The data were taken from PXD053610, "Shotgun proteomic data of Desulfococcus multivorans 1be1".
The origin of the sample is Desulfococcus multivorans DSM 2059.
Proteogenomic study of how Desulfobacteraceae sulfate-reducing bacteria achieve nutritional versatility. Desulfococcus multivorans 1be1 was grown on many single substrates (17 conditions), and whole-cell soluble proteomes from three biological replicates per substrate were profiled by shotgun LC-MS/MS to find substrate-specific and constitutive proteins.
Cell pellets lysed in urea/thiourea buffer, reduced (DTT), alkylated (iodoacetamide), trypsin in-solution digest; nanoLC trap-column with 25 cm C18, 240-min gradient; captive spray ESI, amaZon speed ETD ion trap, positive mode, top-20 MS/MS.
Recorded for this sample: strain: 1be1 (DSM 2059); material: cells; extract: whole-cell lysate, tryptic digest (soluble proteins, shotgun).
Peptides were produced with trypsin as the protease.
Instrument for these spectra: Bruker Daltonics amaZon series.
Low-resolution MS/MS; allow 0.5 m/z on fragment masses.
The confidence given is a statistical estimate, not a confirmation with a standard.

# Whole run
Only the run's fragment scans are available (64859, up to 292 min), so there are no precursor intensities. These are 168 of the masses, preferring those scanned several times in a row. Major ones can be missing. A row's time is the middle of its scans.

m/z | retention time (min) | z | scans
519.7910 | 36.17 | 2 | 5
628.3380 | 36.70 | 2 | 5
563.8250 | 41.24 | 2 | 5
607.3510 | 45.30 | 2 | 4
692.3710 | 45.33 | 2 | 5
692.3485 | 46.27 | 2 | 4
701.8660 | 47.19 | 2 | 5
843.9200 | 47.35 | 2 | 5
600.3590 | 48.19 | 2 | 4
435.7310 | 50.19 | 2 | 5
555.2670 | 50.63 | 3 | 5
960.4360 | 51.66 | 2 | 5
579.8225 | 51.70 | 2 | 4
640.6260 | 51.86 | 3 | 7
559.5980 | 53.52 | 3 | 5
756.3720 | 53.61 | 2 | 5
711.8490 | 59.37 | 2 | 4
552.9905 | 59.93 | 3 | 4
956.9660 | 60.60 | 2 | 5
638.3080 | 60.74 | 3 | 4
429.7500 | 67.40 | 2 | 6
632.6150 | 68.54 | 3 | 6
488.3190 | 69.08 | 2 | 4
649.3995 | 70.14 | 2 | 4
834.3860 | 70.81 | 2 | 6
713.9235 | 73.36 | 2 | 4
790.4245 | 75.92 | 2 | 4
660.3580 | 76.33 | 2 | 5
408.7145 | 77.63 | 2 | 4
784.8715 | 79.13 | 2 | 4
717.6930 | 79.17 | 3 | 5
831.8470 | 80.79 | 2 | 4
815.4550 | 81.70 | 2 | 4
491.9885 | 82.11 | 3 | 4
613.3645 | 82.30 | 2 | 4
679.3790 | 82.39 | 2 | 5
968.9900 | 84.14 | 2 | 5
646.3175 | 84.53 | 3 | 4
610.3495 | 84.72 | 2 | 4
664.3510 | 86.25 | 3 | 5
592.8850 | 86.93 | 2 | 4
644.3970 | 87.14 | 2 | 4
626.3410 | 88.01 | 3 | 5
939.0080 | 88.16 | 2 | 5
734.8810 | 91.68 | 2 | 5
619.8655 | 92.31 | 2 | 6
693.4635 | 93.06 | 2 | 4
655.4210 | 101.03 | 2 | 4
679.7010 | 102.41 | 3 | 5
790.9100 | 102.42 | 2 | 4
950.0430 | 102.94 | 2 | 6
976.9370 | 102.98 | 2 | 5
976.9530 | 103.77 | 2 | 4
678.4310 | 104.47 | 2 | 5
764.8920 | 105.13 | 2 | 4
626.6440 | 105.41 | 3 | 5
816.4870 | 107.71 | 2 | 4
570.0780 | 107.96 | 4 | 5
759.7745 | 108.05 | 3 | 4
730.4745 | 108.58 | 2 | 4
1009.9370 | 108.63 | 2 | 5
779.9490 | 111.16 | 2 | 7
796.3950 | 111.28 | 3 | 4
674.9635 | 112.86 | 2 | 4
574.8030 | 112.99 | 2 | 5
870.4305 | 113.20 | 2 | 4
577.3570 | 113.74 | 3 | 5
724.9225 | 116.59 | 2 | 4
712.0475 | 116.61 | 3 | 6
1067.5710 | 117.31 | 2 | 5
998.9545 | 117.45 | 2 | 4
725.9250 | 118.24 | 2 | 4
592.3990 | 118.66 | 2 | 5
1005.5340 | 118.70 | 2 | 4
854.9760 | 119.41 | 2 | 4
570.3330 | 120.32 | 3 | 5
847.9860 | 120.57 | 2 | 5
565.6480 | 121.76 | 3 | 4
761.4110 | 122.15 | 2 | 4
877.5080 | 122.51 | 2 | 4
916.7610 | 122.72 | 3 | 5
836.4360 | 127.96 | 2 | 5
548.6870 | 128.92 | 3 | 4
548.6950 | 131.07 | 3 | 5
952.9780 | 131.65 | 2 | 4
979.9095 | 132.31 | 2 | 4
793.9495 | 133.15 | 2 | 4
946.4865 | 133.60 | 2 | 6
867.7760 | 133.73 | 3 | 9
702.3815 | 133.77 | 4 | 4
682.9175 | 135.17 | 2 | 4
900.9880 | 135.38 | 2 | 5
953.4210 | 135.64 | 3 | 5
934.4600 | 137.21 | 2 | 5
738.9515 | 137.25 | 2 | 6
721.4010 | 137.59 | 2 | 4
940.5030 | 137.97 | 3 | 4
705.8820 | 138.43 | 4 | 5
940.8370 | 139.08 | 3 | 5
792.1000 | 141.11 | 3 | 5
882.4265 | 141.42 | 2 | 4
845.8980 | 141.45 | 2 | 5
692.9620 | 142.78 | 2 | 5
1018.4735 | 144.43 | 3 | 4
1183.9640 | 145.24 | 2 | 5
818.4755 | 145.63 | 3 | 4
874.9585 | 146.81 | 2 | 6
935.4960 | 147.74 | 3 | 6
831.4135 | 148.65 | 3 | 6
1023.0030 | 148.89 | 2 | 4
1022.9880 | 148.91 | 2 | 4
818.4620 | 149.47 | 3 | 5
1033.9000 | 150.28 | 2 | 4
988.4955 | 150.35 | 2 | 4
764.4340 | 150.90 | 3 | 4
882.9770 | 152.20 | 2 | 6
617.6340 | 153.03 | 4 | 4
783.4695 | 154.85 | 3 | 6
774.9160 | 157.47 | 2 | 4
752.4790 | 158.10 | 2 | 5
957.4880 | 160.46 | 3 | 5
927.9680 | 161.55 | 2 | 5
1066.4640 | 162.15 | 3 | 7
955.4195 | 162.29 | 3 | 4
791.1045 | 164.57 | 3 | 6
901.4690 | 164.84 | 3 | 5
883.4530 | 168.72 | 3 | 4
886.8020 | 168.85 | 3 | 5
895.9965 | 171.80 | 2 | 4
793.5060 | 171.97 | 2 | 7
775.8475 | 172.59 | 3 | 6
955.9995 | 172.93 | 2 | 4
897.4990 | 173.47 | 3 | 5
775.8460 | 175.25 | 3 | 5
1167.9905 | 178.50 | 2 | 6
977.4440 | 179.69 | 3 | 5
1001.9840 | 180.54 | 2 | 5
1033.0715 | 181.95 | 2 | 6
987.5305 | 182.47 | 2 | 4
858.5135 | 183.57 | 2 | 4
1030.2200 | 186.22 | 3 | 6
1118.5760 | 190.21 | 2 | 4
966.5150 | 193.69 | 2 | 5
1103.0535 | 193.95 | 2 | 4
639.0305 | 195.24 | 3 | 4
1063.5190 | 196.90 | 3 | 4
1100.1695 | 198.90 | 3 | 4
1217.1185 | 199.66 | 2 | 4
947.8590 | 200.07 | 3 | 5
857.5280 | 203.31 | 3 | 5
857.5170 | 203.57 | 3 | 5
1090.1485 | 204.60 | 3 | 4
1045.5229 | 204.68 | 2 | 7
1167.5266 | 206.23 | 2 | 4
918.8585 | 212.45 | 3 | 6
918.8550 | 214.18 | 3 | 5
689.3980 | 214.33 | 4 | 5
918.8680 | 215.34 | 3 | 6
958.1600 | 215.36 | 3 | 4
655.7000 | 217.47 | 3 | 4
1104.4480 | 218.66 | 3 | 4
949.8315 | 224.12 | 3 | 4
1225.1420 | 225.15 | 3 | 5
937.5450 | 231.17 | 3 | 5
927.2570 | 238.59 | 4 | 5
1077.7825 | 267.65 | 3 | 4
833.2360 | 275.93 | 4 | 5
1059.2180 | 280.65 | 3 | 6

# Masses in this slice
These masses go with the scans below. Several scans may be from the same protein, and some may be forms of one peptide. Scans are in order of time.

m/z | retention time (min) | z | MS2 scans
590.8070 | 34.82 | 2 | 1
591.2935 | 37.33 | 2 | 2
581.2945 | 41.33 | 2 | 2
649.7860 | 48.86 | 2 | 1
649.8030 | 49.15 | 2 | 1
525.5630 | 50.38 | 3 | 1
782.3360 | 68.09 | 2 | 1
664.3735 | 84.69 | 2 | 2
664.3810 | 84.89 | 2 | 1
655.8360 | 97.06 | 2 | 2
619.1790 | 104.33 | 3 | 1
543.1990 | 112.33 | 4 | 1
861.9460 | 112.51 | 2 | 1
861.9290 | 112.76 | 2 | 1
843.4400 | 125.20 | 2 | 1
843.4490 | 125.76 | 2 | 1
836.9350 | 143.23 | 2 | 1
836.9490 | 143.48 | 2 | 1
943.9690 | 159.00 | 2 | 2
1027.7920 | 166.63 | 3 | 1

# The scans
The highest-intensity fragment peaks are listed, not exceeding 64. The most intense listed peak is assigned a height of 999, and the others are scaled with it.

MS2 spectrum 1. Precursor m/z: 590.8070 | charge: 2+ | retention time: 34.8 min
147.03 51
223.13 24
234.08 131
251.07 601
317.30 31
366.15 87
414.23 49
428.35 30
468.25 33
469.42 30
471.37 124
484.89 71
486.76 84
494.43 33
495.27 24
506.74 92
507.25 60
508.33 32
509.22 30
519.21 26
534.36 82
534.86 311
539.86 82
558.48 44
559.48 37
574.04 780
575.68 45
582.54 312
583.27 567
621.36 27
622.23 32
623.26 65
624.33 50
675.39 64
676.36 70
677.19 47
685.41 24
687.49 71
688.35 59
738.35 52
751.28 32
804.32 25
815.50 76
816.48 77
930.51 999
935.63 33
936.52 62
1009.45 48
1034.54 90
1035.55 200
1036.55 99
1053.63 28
Peak labels:
* 147.03 = y1 +K
* 317.30 = y3 +AV
* 558.48 = y5 +QL
* 687.49 = y6 +E
* 815.50 = y7 +Q
* 930.51 = y8 +D
* 534.36 = y9^2 +H
* 251.07 = b2 +LH
* 366.15 = b3 +D
* 623.26 = b5 +QE
* 751.28 = b6 +Q
* 1034.54 = b9 +LAV
* 223.13 = a2
Possible peptides:
1. LHDQEQLAVK (almost certain)

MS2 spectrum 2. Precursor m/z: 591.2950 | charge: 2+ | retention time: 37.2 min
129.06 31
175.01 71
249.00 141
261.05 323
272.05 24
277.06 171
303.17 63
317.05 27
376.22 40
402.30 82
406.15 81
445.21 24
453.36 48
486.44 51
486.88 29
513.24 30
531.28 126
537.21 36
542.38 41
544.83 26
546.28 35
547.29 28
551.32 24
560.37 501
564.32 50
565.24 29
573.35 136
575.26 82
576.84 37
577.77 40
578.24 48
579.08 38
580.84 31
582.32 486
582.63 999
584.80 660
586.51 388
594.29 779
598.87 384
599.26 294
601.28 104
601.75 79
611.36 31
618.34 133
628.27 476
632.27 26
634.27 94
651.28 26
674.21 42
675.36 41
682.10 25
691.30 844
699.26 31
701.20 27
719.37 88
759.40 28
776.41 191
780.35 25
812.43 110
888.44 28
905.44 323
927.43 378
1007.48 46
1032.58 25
Peak labels:
* 175.01 = y1 +R
* 303.17 = y2 +Q
* 402.30 = y3 +V
* 531.28 = y4 +E
* 618.34 = y5 +S
* 719.37 = y6 +T
* 776.41 = y7 +G
* 905.44 = y8 +E
* 453.36 = y8^2
* 277.06 = b2 +IY
* 406.15 = b3 +E
* 564.32 = b5 +GT
* 651.28 = b6 +S
* 780.35 = b7 +E
* 1007.48 = b9 +VQ
* 513.24 = y4-H2O
* 601.28 = y5-NH3
* 759.40 = y7-NH3
* 888.44 = y8-NH3
* 445.21 = b4-H2O
* 546.28 = b5-H2O
* 634.27 = b6-NH3
* 582.63 = parent-H2O^2
Possible peptides:
1. IYEGTSEVQR (almost certain)

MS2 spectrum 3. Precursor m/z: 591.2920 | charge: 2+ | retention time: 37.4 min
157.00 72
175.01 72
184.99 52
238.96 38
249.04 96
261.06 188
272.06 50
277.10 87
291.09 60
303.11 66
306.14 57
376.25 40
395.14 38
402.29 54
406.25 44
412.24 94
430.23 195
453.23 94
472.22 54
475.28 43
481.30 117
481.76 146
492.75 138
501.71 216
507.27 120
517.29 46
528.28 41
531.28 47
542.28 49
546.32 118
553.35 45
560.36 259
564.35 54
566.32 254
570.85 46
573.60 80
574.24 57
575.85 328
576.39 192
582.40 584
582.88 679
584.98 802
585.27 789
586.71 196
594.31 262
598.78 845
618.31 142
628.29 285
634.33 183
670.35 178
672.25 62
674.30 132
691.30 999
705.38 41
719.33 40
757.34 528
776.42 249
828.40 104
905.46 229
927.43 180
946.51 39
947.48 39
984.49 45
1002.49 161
The same precursor as scan 2 and at about the same time. The peaks in common include that scan's y2, y3, y4, y5, y6, y7, y8 and y8^2.
Peak labels:
* 175.01 = y1 +R
* 303.11 = y2 +Q
* 402.29 = y3 +V
* 531.28 = y4 +E
* 618.31 = y5 +S
* 719.33 = y6 +T
* 776.42 = y7 +G
* 905.46 = y8 +E
* 453.23 = y8^2
* 277.10 = b2 +IY
* 406.25 = b3 +E
* 564.35 = b5 +GT
* 546.32 = b5-H2O
* 249.04 = a2
* 582.40 = parent-H2O^2
Possible peptides:
1. IYEGTSEVQR (almost certain)

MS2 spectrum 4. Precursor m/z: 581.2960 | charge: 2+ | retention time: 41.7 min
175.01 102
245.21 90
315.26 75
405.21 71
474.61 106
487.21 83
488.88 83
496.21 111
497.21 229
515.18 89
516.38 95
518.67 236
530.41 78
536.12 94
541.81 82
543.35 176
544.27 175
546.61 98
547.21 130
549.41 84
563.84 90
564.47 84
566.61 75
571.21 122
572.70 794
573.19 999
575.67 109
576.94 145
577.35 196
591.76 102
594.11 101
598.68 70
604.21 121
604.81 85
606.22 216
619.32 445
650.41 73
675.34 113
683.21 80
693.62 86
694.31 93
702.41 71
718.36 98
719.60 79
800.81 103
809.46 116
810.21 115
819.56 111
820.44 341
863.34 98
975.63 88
Peak labels: none made
Possible peptides: unidentified

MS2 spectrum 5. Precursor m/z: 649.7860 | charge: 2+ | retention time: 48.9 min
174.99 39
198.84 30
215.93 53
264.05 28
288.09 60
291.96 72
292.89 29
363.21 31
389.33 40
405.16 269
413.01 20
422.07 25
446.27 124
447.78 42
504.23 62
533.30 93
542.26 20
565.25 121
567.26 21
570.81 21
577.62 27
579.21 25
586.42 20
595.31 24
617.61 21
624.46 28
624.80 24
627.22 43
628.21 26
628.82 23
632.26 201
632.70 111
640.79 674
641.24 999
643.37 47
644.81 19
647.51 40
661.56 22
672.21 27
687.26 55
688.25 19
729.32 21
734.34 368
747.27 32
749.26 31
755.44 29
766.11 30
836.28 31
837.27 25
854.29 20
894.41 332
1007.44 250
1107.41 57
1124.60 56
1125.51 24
Peak labels:
* 174.99 = y1 +R
* 288.09 = y2 +L
* 389.33 = y3 +T
* 446.27 = y4 +G
* 533.30 = y5 +S
* 647.51 = y6 +N
* 734.34 = y7 +S
* 894.41 = y8 +C(cam)
* 447.78 = y8^2
* 1007.44 = y9 +L
* 504.23 = y9^2
* 291.96 = b2 +C(cam)M
* 405.16 = b3 +L
* 565.25 = b4 +C(cam)
* 766.11 = b6 +SN
* 1124.60 = b10
* 749.26 = b6-NH3
* 836.28 = b7-NH3
* 1107.41 = b10-NH3
* 264.05 = a2
* 641.24 = parent-H2O^2
* 1125.51 = b10+i
Possible peptides:
1. C(cam)MLC(cam)SNSGTLR (almost certain)

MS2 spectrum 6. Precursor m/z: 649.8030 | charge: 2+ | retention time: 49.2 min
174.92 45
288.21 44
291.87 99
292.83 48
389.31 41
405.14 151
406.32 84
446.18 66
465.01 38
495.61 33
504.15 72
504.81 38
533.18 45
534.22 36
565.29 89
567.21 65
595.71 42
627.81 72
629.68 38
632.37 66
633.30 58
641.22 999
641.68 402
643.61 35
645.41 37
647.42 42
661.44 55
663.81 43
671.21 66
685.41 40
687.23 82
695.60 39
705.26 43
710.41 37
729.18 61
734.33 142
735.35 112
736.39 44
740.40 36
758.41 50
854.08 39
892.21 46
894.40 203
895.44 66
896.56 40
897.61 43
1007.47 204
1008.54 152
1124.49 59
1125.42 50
The same precursor as scan 5 and at about the same time. The peaks in common include that scan's b10, y2, y3, y4, y6, y7, y8 and y9.
Peak labels:
* 288.21 = y2 +LR
* 389.31 = y3 +T
* 446.18 = y4 +G
* 647.42 = y6 +NS
* 734.33 = y7 +S
* 894.40 = y8 +C(cam)
* 1007.47 = y9 +L
* 291.87 = b2 +C(cam)M
* 405.14 = b3 +L
* 565.29 = b4 +C(cam)
* 1124.49 = b10
* 892.21 = b8-H2O
* 641.22 = parent-H2O^2
* 641.68 = parent-NH3^2
* 895.44 = y8+i
* 1008.54 = y9+i
* 1125.42 = b10+i
Possible peptides:
1. C(cam)MLC(cam)SNSGTLR (almost certain)

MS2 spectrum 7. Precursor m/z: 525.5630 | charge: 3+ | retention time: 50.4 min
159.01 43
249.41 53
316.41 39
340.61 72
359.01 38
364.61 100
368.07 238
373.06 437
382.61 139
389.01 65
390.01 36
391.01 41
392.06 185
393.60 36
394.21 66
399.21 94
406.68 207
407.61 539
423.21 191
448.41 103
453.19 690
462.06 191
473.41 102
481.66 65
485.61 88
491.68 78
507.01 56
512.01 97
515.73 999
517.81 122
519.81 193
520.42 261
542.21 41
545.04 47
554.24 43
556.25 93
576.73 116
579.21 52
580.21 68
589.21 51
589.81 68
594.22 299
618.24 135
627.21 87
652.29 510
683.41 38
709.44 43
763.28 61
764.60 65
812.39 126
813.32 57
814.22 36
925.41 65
Peak labels:
* 423.21 = y3 +TFR
* 652.29 = y6 +GGD
* 812.39 = y7 +C(cam)
* 406.68 = y7^2
* 925.41 = y8 +L
* 512.01 = y9^2 +P
* 159.01 = b2 +TG
* 763.28 = b7
* 382.61 = b7^2
* 462.06 = b8^2 +C(cam)
* 576.73 = b11^2 +GGD
* 627.21 = b12^2 +T
* 373.06 = b7-H2O^2
* 453.19 = b8-H2O^2
* 618.24 = b12-H2O^2
* 813.32 = y7+i
Possible peptides:
1. TGPHC(cam)PLC(cam)GGDTFR (almost certain)

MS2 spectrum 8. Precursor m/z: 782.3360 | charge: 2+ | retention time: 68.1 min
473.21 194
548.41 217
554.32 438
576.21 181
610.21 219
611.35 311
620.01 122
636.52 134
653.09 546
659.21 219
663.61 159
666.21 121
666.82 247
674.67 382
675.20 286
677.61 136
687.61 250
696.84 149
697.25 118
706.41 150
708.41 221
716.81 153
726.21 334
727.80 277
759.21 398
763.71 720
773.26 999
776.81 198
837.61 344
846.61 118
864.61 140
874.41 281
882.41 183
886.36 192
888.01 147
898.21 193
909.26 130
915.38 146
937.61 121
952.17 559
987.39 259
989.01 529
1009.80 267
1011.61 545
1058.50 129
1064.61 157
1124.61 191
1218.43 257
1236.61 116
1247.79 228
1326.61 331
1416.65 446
Peak labels:
* 554.32 = y4
* 611.35 = y5 +G
* 726.21 = y6 +D
* 886.36 = y7 +C(cam)
* 987.39 = y8 +T
* 1058.50 = y9 +A
* 1218.43 = y10 +C(cam)
* 696.84 = y12^2 +SS
* 576.21 = b6
* 952.17 = b9 +TC(cam)D
* 1416.65 = b13
* 708.41 = y6-H2O
* 659.21 = b7-H2O
* 548.41 = a6
* 773.26 = parent-H2O^2
Possible peptides:
1. GISSC(cam)ATC(cam)DGPFYK selected as M+1 (almost certain)

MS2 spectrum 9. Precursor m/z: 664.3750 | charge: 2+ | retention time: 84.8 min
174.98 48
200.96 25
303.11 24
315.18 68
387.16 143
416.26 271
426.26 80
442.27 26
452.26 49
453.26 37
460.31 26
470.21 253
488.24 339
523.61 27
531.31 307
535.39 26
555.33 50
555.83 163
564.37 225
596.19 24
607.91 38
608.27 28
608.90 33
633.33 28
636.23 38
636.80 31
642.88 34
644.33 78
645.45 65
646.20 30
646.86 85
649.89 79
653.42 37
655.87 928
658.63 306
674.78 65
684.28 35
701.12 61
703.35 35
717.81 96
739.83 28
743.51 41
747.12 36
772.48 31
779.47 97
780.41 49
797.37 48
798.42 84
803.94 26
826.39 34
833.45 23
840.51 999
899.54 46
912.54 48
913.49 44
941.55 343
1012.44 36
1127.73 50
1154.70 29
Peak labels:
* 174.98 = y1 +R
* 303.11 = y2 +Q
* 416.26 = y3 +I
* 531.31 = y4 +D
* 644.33 = y5 +L
* 743.51 = y6 +V
* 840.51 = y7 +P
* 941.55 = y8 +T
* 1127.73 = y10 +GE
* 564.37 = y10^2
* 607.91 = y11^2 +S
* 387.16 = b4
* 488.24 = b5 +T
* 684.28 = b7 +PV
* 797.37 = b8 +L
* 912.54 = b9 +D
* 470.21 = b5-H2O
* 779.47 = b8-H2O
* 460.31 = a5
* 780.41 = b8-H2O+i
Possible peptides:
1. LSGETPVLDIQR (almost certain)

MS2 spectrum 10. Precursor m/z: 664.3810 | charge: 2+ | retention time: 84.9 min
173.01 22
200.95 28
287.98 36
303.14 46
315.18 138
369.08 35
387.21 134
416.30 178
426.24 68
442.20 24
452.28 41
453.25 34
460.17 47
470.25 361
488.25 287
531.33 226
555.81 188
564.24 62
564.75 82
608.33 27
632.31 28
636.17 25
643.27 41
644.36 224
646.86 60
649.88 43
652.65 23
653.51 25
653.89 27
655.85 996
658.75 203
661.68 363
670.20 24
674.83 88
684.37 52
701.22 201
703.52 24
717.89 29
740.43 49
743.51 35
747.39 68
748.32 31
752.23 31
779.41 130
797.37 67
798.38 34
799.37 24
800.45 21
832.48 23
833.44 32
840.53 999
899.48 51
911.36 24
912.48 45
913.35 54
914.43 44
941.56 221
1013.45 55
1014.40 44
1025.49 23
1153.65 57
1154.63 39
Same precursor as scan 9 and at about the same time. Shared peaks include scan 9's y2, y3, y4, y5, y6, y7, y8 and y10^2.
Peak labels:
* 303.14 = y2 +QR
* 416.30 = y3 +I
* 531.33 = y4 +D
* 644.36 = y5 +L
* 743.51 = y6 +V
* 840.53 = y7 +P
* 941.56 = y8 +T
* 564.75 = y10^2 +GE
* 387.21 = b4
* 488.25 = b5 +T
* 684.37 = b7 +PV
* 797.37 = b8 +L
* 912.48 = b9 +D
* 1025.49 = b10 +I
* 1153.65 = b11 +Q
* 470.25 = b5-H2O
* 779.41 = b8-H2O
* 460.17 = a5
* 655.85 = parent-H2O^2
* 798.38 = b8+i
* 1154.63 = b11+i
Possible peptides:
1. LSGETPVLDIQR (almost certain)

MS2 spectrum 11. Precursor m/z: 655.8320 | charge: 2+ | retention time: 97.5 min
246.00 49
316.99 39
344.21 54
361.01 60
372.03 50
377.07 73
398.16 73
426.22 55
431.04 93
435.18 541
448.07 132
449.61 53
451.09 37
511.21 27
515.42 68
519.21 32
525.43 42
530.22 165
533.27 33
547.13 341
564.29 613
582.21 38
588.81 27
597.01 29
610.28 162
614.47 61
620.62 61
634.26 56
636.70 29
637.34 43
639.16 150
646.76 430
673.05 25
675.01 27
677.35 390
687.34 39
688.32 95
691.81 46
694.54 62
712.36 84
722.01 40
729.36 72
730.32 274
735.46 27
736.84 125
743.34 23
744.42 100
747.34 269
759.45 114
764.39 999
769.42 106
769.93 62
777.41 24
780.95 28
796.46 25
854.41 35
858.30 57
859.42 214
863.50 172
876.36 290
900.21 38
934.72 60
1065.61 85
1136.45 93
Peak labels:
* 435.18 = y3 +PYR
* 564.29 = y4 +E
* 677.35 = y5 +L
* 764.39 = y6 +S
* 863.50 = y7 +V
* 1065.61 = y9 +MA
* 533.27 = y9^2
* 246.00 = b2 +MN
* 377.07 = b3 +M
* 448.07 = b4 +A
* 547.13 = b5 +V
* 634.26 = b6 +S
* 747.34 = b7 +L
* 876.36 = b8 +E
* 1136.45 = b10 +PY
* 431.04 = b4-NH3
* 530.22 = b5-NH3
* 729.36 = b7-H2O
* 730.32 = b7-NH3
* 858.30 = b8-H2O
* 859.42 = b8-NH3
* 519.21 = a5
* 646.76 = parent-H2O^2
Possible peptides:
1. MNMAVSLEPYR (almost certain)

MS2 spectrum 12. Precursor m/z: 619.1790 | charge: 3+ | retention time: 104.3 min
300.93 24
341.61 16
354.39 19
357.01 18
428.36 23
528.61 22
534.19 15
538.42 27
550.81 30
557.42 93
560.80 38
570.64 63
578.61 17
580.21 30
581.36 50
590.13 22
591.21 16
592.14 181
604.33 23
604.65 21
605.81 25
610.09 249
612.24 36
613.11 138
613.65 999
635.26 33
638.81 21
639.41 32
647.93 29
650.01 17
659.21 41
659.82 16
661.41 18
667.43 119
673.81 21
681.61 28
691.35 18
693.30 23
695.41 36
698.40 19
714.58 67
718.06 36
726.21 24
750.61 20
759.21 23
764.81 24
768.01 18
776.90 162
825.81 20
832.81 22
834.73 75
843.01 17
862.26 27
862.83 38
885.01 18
Peak labels: none made
Possible peptides: not identified

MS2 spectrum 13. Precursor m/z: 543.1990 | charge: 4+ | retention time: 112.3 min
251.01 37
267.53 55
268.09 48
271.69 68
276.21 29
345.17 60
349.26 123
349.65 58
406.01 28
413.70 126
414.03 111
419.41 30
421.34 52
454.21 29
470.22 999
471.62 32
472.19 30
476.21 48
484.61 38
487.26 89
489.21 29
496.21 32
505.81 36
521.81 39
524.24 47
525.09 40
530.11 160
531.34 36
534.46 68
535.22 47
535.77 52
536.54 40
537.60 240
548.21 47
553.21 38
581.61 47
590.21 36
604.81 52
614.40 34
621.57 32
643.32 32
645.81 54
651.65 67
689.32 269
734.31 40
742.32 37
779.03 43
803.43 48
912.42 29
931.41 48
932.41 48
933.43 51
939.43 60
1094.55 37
Peak labels: none made
Possible peptides: unknown

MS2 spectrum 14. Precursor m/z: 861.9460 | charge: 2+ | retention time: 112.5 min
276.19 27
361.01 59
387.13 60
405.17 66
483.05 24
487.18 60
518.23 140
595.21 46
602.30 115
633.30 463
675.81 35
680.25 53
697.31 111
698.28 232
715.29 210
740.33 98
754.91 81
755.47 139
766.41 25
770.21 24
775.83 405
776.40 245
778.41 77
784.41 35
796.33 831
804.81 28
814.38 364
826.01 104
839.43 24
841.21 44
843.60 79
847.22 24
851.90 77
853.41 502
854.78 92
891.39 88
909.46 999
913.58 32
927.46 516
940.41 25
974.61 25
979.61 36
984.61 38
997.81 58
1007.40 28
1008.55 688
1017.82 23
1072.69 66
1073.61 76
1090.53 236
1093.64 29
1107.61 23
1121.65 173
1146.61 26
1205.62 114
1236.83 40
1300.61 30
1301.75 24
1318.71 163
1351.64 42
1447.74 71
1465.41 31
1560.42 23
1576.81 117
Peak labels:
* 276.19 = y2 +EK
* 405.17 = y3 +E
* 518.23 = y4 +L
* 633.30 = y5 +D
* 796.33 = y6 +Y
* 909.46 = y7 +I
* 1008.55 = y8 +V
* 1121.65 = y9 +I
* 675.81 = y11^2 +ND
* 740.33 = y12^2 +E
* 775.83 = y13^2 +A
* 487.18 = b5
* 602.30 = b6 +D
* 715.29 = b7 +I
* 814.38 = b8 +V
* 927.46 = b9 +I
* 1090.53 = b10 +Y
* 1205.62 = b11 +D
* 1318.71 = b12 +L
* 1447.74 = b13 +E
* 1576.81 = b14 +E
* 387.13 = y3-H2O
* 778.41 = y6-H2O
* 891.39 = y7-H2O
* 697.31 = b7-H2O
* 698.28 = b7-NH3
* 1073.61 = b10-NH3
* 1300.61 = b12-H2O
Possible peptides:
1. TAAENDIVIYDLEEK (almost certain)

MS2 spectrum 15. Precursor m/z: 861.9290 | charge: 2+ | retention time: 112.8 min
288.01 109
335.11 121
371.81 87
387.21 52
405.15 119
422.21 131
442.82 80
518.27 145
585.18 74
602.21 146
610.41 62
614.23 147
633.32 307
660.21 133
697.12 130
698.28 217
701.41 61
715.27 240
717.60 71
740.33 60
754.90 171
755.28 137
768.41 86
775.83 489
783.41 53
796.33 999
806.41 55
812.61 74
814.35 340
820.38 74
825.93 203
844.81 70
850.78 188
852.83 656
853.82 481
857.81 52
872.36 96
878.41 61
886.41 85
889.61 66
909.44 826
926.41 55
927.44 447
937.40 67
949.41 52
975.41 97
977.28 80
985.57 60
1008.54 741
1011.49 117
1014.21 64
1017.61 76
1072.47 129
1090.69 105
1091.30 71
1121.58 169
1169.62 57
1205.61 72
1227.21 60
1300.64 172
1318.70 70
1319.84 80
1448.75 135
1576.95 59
The same precursor as scan 14 and at about the same time. Shared peaks include that scan's y4, y5, y6, y7, y8, y9, y12^2 and y13^2.
Peak labels:
* 405.15 = y3 +EEK
* 518.27 = y4 +L
* 633.32 = y5 +D
* 796.33 = y6 +Y
* 909.44 = y7 +I
* 1008.54 = y8 +V
* 1121.58 = y9 +I
* 740.33 = y12^2 +END
* 775.83 = y13^2 +A
* 602.21 = b6
* 715.27 = b7 +I
* 814.35 = b8 +V
* 927.44 = b9 +I
* 1205.61 = b11 +YD
* 1318.70 = b12 +L
* 387.21 = y3-H2O
* 585.18 = b6-NH3
* 698.28 = b7-NH3
* 1072.47 = b10-H2O
* 1300.64 = b12-H2O
* 852.83 = parent-H2O^2
Possible peptides:
1. TAAENDIVIYDLEEK (almost certain)

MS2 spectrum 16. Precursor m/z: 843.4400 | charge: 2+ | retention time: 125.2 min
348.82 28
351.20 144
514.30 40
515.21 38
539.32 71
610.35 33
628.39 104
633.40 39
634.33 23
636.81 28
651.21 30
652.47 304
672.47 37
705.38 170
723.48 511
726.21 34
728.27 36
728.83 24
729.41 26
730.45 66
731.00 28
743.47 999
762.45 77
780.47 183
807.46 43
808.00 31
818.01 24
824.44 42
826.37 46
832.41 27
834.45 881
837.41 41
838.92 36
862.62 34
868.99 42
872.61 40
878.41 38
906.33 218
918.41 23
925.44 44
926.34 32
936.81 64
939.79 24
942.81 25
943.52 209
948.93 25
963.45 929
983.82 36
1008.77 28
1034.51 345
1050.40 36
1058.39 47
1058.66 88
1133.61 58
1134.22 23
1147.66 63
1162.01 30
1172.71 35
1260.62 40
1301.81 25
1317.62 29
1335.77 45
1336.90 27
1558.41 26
Peak labels:
* 351.20 = y3 +GFK
* 514.30 = y4 +Y
* 628.39 = y5 +N
* 743.47 = y6 +D
* 906.33 = y7 +Y
* 963.45 = y8 +G
* 1034.51 = y9 +A
* 1147.66 = y10 +I
* 1260.62 = y11 +L
* 539.32 = b5
* 652.47 = b6 +I
* 723.48 = b7 +A
* 780.47 = b8 +G
* 943.52 = b9 +Y
* 1058.66 = b10 +D
* 1172.71 = b11 +N
* 1335.77 = b12 +Y
* 610.35 = y5-H2O
* 705.38 = b7-H2O
* 762.45 = b8-H2O
* 1317.62 = b12-H2O
* 834.45 = parent-H2O^2
* 1336.90 = b12+i
Possible peptides:
1. LSPQLIAGYDNYGFK (almost certain)

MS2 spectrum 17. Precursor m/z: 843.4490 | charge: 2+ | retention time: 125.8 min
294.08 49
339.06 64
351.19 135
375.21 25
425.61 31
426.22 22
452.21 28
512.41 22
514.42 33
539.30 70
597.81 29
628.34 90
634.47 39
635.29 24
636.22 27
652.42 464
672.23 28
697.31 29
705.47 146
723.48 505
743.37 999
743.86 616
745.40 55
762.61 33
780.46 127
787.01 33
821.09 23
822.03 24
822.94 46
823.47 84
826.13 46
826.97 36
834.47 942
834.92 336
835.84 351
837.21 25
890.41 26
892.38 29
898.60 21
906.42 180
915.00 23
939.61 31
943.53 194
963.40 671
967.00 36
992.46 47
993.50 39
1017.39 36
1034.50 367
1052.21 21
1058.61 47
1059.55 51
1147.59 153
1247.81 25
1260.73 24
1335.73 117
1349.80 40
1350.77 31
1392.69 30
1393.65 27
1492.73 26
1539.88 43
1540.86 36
The same precursor as scan 16. Shared peaks include that scan's y4, y5, y6, y7, y8, y9, y10 and y11.
Peak labels:
* 294.08 = y2 +FK
* 351.19 = y3 +G
* 514.42 = y4 +Y
* 628.34 = y5 +N
* 743.37 = y6 +D
* 906.42 = y7 +Y
* 963.40 = y8 +G
* 1034.50 = y9 +A
* 1147.59 = y10 +I
* 1260.73 = y11 +L
* 743.86 = y13^2 +PQ
* 787.01 = y14^2 +S
* 426.22 = b4
* 539.30 = b5 +L
* 652.42 = b6 +I
* 723.48 = b7 +A
* 780.46 = b8 +G
* 943.53 = b9 +Y
* 1058.61 = b10 +D
* 1335.73 = b12 +NY
* 1392.69 = b13 +G
* 1539.88 = b14 +F
* 1017.39 = y9-NH3
* 634.47 = b6-H2O
* 705.47 = b7-H2O
* 762.61 = b8-H2O
* 834.47 = parent-H2O^2
* 1393.65 = b13+i
* 1540.86 = b14+i
Possible peptides:
1. LSPQLIAGYDNYGFK (almost certain)

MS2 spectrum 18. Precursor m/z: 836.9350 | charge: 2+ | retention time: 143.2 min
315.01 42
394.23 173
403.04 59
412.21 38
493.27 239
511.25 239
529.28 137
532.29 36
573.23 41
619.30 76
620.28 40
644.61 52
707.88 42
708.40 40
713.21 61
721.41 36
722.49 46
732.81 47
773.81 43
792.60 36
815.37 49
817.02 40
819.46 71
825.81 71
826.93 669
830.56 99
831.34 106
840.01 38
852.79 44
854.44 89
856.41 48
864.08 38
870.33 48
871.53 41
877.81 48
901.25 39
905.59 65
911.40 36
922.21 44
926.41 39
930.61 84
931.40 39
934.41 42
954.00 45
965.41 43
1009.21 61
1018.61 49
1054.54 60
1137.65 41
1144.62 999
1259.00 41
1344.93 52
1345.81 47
Peak labels:
* 403.04 = y3 +IDR
* 532.29 = y4 +E
* 619.30 = y5 +S
* 831.34 = y7 +VL
* 1144.62 = y10 +PSE
* 722.49 = y13^2 +VSL
* 529.28 = b6
* 713.21 = b8 +PS
* 1054.54 = b11 +EVL
* 511.25 = b6-H2O
* 620.28 = y5+i
Possible peptides:
1. AGTVSLPSEVLSEIDR (almost certain)

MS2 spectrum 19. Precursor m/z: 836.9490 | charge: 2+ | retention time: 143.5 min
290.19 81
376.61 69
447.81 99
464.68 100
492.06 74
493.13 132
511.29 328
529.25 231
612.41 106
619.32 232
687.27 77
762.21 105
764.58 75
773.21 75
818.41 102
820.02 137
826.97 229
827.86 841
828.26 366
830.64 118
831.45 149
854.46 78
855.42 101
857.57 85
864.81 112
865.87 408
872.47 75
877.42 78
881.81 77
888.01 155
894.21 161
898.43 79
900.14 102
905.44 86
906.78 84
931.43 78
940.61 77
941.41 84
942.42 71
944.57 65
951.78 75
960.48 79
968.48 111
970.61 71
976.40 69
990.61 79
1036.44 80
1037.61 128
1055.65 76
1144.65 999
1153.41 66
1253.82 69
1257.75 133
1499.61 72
The same precursor as scan 18 and at about the same time. Recurring here: that scan's b6, y5, y7 and y10.
Peak labels:
* 290.19 = y2 +DR
* 619.32 = y5 +SEI
* 831.45 = y7 +VL
* 960.48 = y8 +E
* 1144.65 = y10 +PS
* 1257.75 = y11 +L
* 773.21 = y14^2 +TVS
* 529.25 = b6
* 941.41 = b10
* 511.29 = b6-H2O
* 1036.44 = b11-H2O
* 827.86 = parent-H2O^2
Possible peptides:
1. AGTVSLPSEVLSEIDR (almost certain)

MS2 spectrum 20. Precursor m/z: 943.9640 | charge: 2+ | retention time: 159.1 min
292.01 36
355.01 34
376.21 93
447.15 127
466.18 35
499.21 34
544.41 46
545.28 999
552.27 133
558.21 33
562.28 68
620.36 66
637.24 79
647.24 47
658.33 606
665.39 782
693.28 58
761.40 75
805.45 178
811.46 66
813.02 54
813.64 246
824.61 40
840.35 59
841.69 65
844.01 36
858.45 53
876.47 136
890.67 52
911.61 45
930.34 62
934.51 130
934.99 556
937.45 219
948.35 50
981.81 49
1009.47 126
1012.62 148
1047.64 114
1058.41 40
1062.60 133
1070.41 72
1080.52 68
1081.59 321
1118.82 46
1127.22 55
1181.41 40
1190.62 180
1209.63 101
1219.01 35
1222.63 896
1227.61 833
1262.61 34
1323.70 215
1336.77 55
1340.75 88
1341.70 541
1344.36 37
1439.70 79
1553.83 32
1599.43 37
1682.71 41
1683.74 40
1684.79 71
Peak labels:
* 376.21 = y3 +SNR
* 447.15 = y4 +A
* 562.28 = y5 +D
* 693.28 = y6 +M
* 840.35 = y7 +F
* 1222.63 = y11
* 552.27 = b5
* 665.39 = b6 +L
* 948.35 = b9 +PGE
* 1047.64 = b10 +V
* 544.41 = y5-H2O
* 545.28 = y5-NH3
* 647.24 = b6-H2O
* 1684.79 = a16
* 934.99 = parent-H2O^2
Possible peptides:
1. LFYGALPGEVFMDASNR (almost certain)

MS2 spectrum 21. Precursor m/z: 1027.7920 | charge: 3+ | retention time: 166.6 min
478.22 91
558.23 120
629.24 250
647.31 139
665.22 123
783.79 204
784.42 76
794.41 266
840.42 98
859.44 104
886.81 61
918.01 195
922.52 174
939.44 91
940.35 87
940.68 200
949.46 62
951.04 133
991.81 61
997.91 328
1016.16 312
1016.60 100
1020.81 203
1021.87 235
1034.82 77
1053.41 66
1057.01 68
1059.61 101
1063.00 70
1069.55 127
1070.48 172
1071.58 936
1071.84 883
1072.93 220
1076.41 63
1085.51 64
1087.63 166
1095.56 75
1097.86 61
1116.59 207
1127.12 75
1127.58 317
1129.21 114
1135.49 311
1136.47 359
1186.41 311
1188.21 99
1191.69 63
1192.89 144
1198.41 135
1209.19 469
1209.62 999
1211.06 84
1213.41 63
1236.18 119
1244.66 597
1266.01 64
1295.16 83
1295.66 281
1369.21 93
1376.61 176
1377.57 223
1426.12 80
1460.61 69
Peak labels:
* 1209.62 = y10
* 783.79 = y13^2 +NQD
* 840.42 = y14^2 +L
* 949.46 = y16^2 +FA
* 997.91 = y17^2 +P
* 1071.58 = y18^2 +F
* 1135.49 = y19^2 +Q
* 1209.19 = y20^2 +F
* 1244.66 = y21^2 +A
* 1295.16 = y22^2 +T
* 1376.61 = y23^2 +Y
* 1426.12 = y24^2 +V
* 665.22 = b6
* 1087.63 = b9 +FQF
* 1191.69 = y10-H2O
* 647.31 = b6-H2O
* 794.41 = b7-H2O
* 922.52 = b8-H2O
* 1069.55 = b9-H2O
* 1070.48 = b9-NH3
* 1059.61 = a9
* 940.68 = b8 or y16-H2O^2
* 1021.87 = parent-H2O^3
Possible peptides:
1. ETVYTAFQFPFALNQDDC(cam)SSKPDWSK (highly likely)

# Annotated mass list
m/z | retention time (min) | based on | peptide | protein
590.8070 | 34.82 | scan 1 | LHDQEQLAVK | CRISPR-associated autoregulator, DevR family (S7TT63)
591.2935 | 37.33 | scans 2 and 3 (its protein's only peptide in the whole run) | IYEGTSEVQR | Acyl-CoA dehydrogenase domain-containing protein (S7V2Y6) (rests on one peptide)
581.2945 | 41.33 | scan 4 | unknown | -
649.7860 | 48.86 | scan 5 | C(cam)MLC(cam)SNSGTLR | NADPH-dependent FMN reductase (S7TYV6)
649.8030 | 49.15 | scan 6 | C(cam)MLC(cam)SNSGTLR | NADPH-dependent FMN reductase (S7TYV6)
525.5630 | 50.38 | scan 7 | TGPHC(cam)PLC(cam)GGDTFR | NADPH-dependent FMN reductase (S7TYV6)
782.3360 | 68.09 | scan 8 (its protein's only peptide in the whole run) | GISSC(cam)ATC(cam)DGPFYK selected as M+1 | Thioredoxin reductase (S7V7I7) (rests on one peptide)
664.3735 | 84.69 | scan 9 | LSGETPVLDIQR | NADPH-dependent FMN reductase (S7TYV6)
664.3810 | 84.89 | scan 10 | LSGETPVLDIQR | NADPH-dependent FMN reductase (S7TYV6)
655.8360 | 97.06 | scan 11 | MNMAVSLEPYR | CRISPR-associated autoregulator, DevR family (S7TT63)
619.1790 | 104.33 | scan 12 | unknown | -
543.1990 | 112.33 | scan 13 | unknown | -
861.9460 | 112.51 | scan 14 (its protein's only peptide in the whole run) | TAAENDIVIYDLEEK | Uncharacterized protein (S7UHG4) (rests on one peptide)
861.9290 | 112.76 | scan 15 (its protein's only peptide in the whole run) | TAAENDIVIYDLEEK | Uncharacterized protein (S7UHG4) (rests on one peptide)
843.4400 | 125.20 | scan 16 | LSPQLIAGYDNYGFK | CRISPR-associated autoregulator, DevR family (S7TT63)
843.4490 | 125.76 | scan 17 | LSPQLIAGYDNYGFK | CRISPR-associated autoregulator, DevR family (S7TT63)
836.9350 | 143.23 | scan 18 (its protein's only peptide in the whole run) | AGTVSLPSEVLSEIDR | NADP-dependent oxidoreductase domain containing protein (S7U2V1) (rests on one peptide)
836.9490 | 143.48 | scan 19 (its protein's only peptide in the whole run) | AGTVSLPSEVLSEIDR | NADP-dependent oxidoreductase domain containing protein (S7U2V1) (rests on one peptide)
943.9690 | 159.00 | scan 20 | LFYGALPGEVFMDASNR | NADPH-dependent FMN reductase (S7TYV6)
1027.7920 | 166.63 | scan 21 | ETVYTAFQFPFALNQDDC(cam)SSKPDWSK | CRISPR-associated autoregulator, DevR family (S7TT63)

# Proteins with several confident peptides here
- Scans 1, 11, 16, 17 and 21: 4 peptides of CRISPR-associated autoregulator, DevR family (dsmv_2503, S7TT63). These scans cover residues 66-75, 129-139, 171-196 and 228-242 of its 310 residues.
- Scans 5, 6, 7, 9, 10 and 20: 4 peptides of NADPH-dependent FMN reductase (dsmv_1914, S7TYV6). These scans cover residues 151-167, 185-198 and 207-229 of its 287 residues.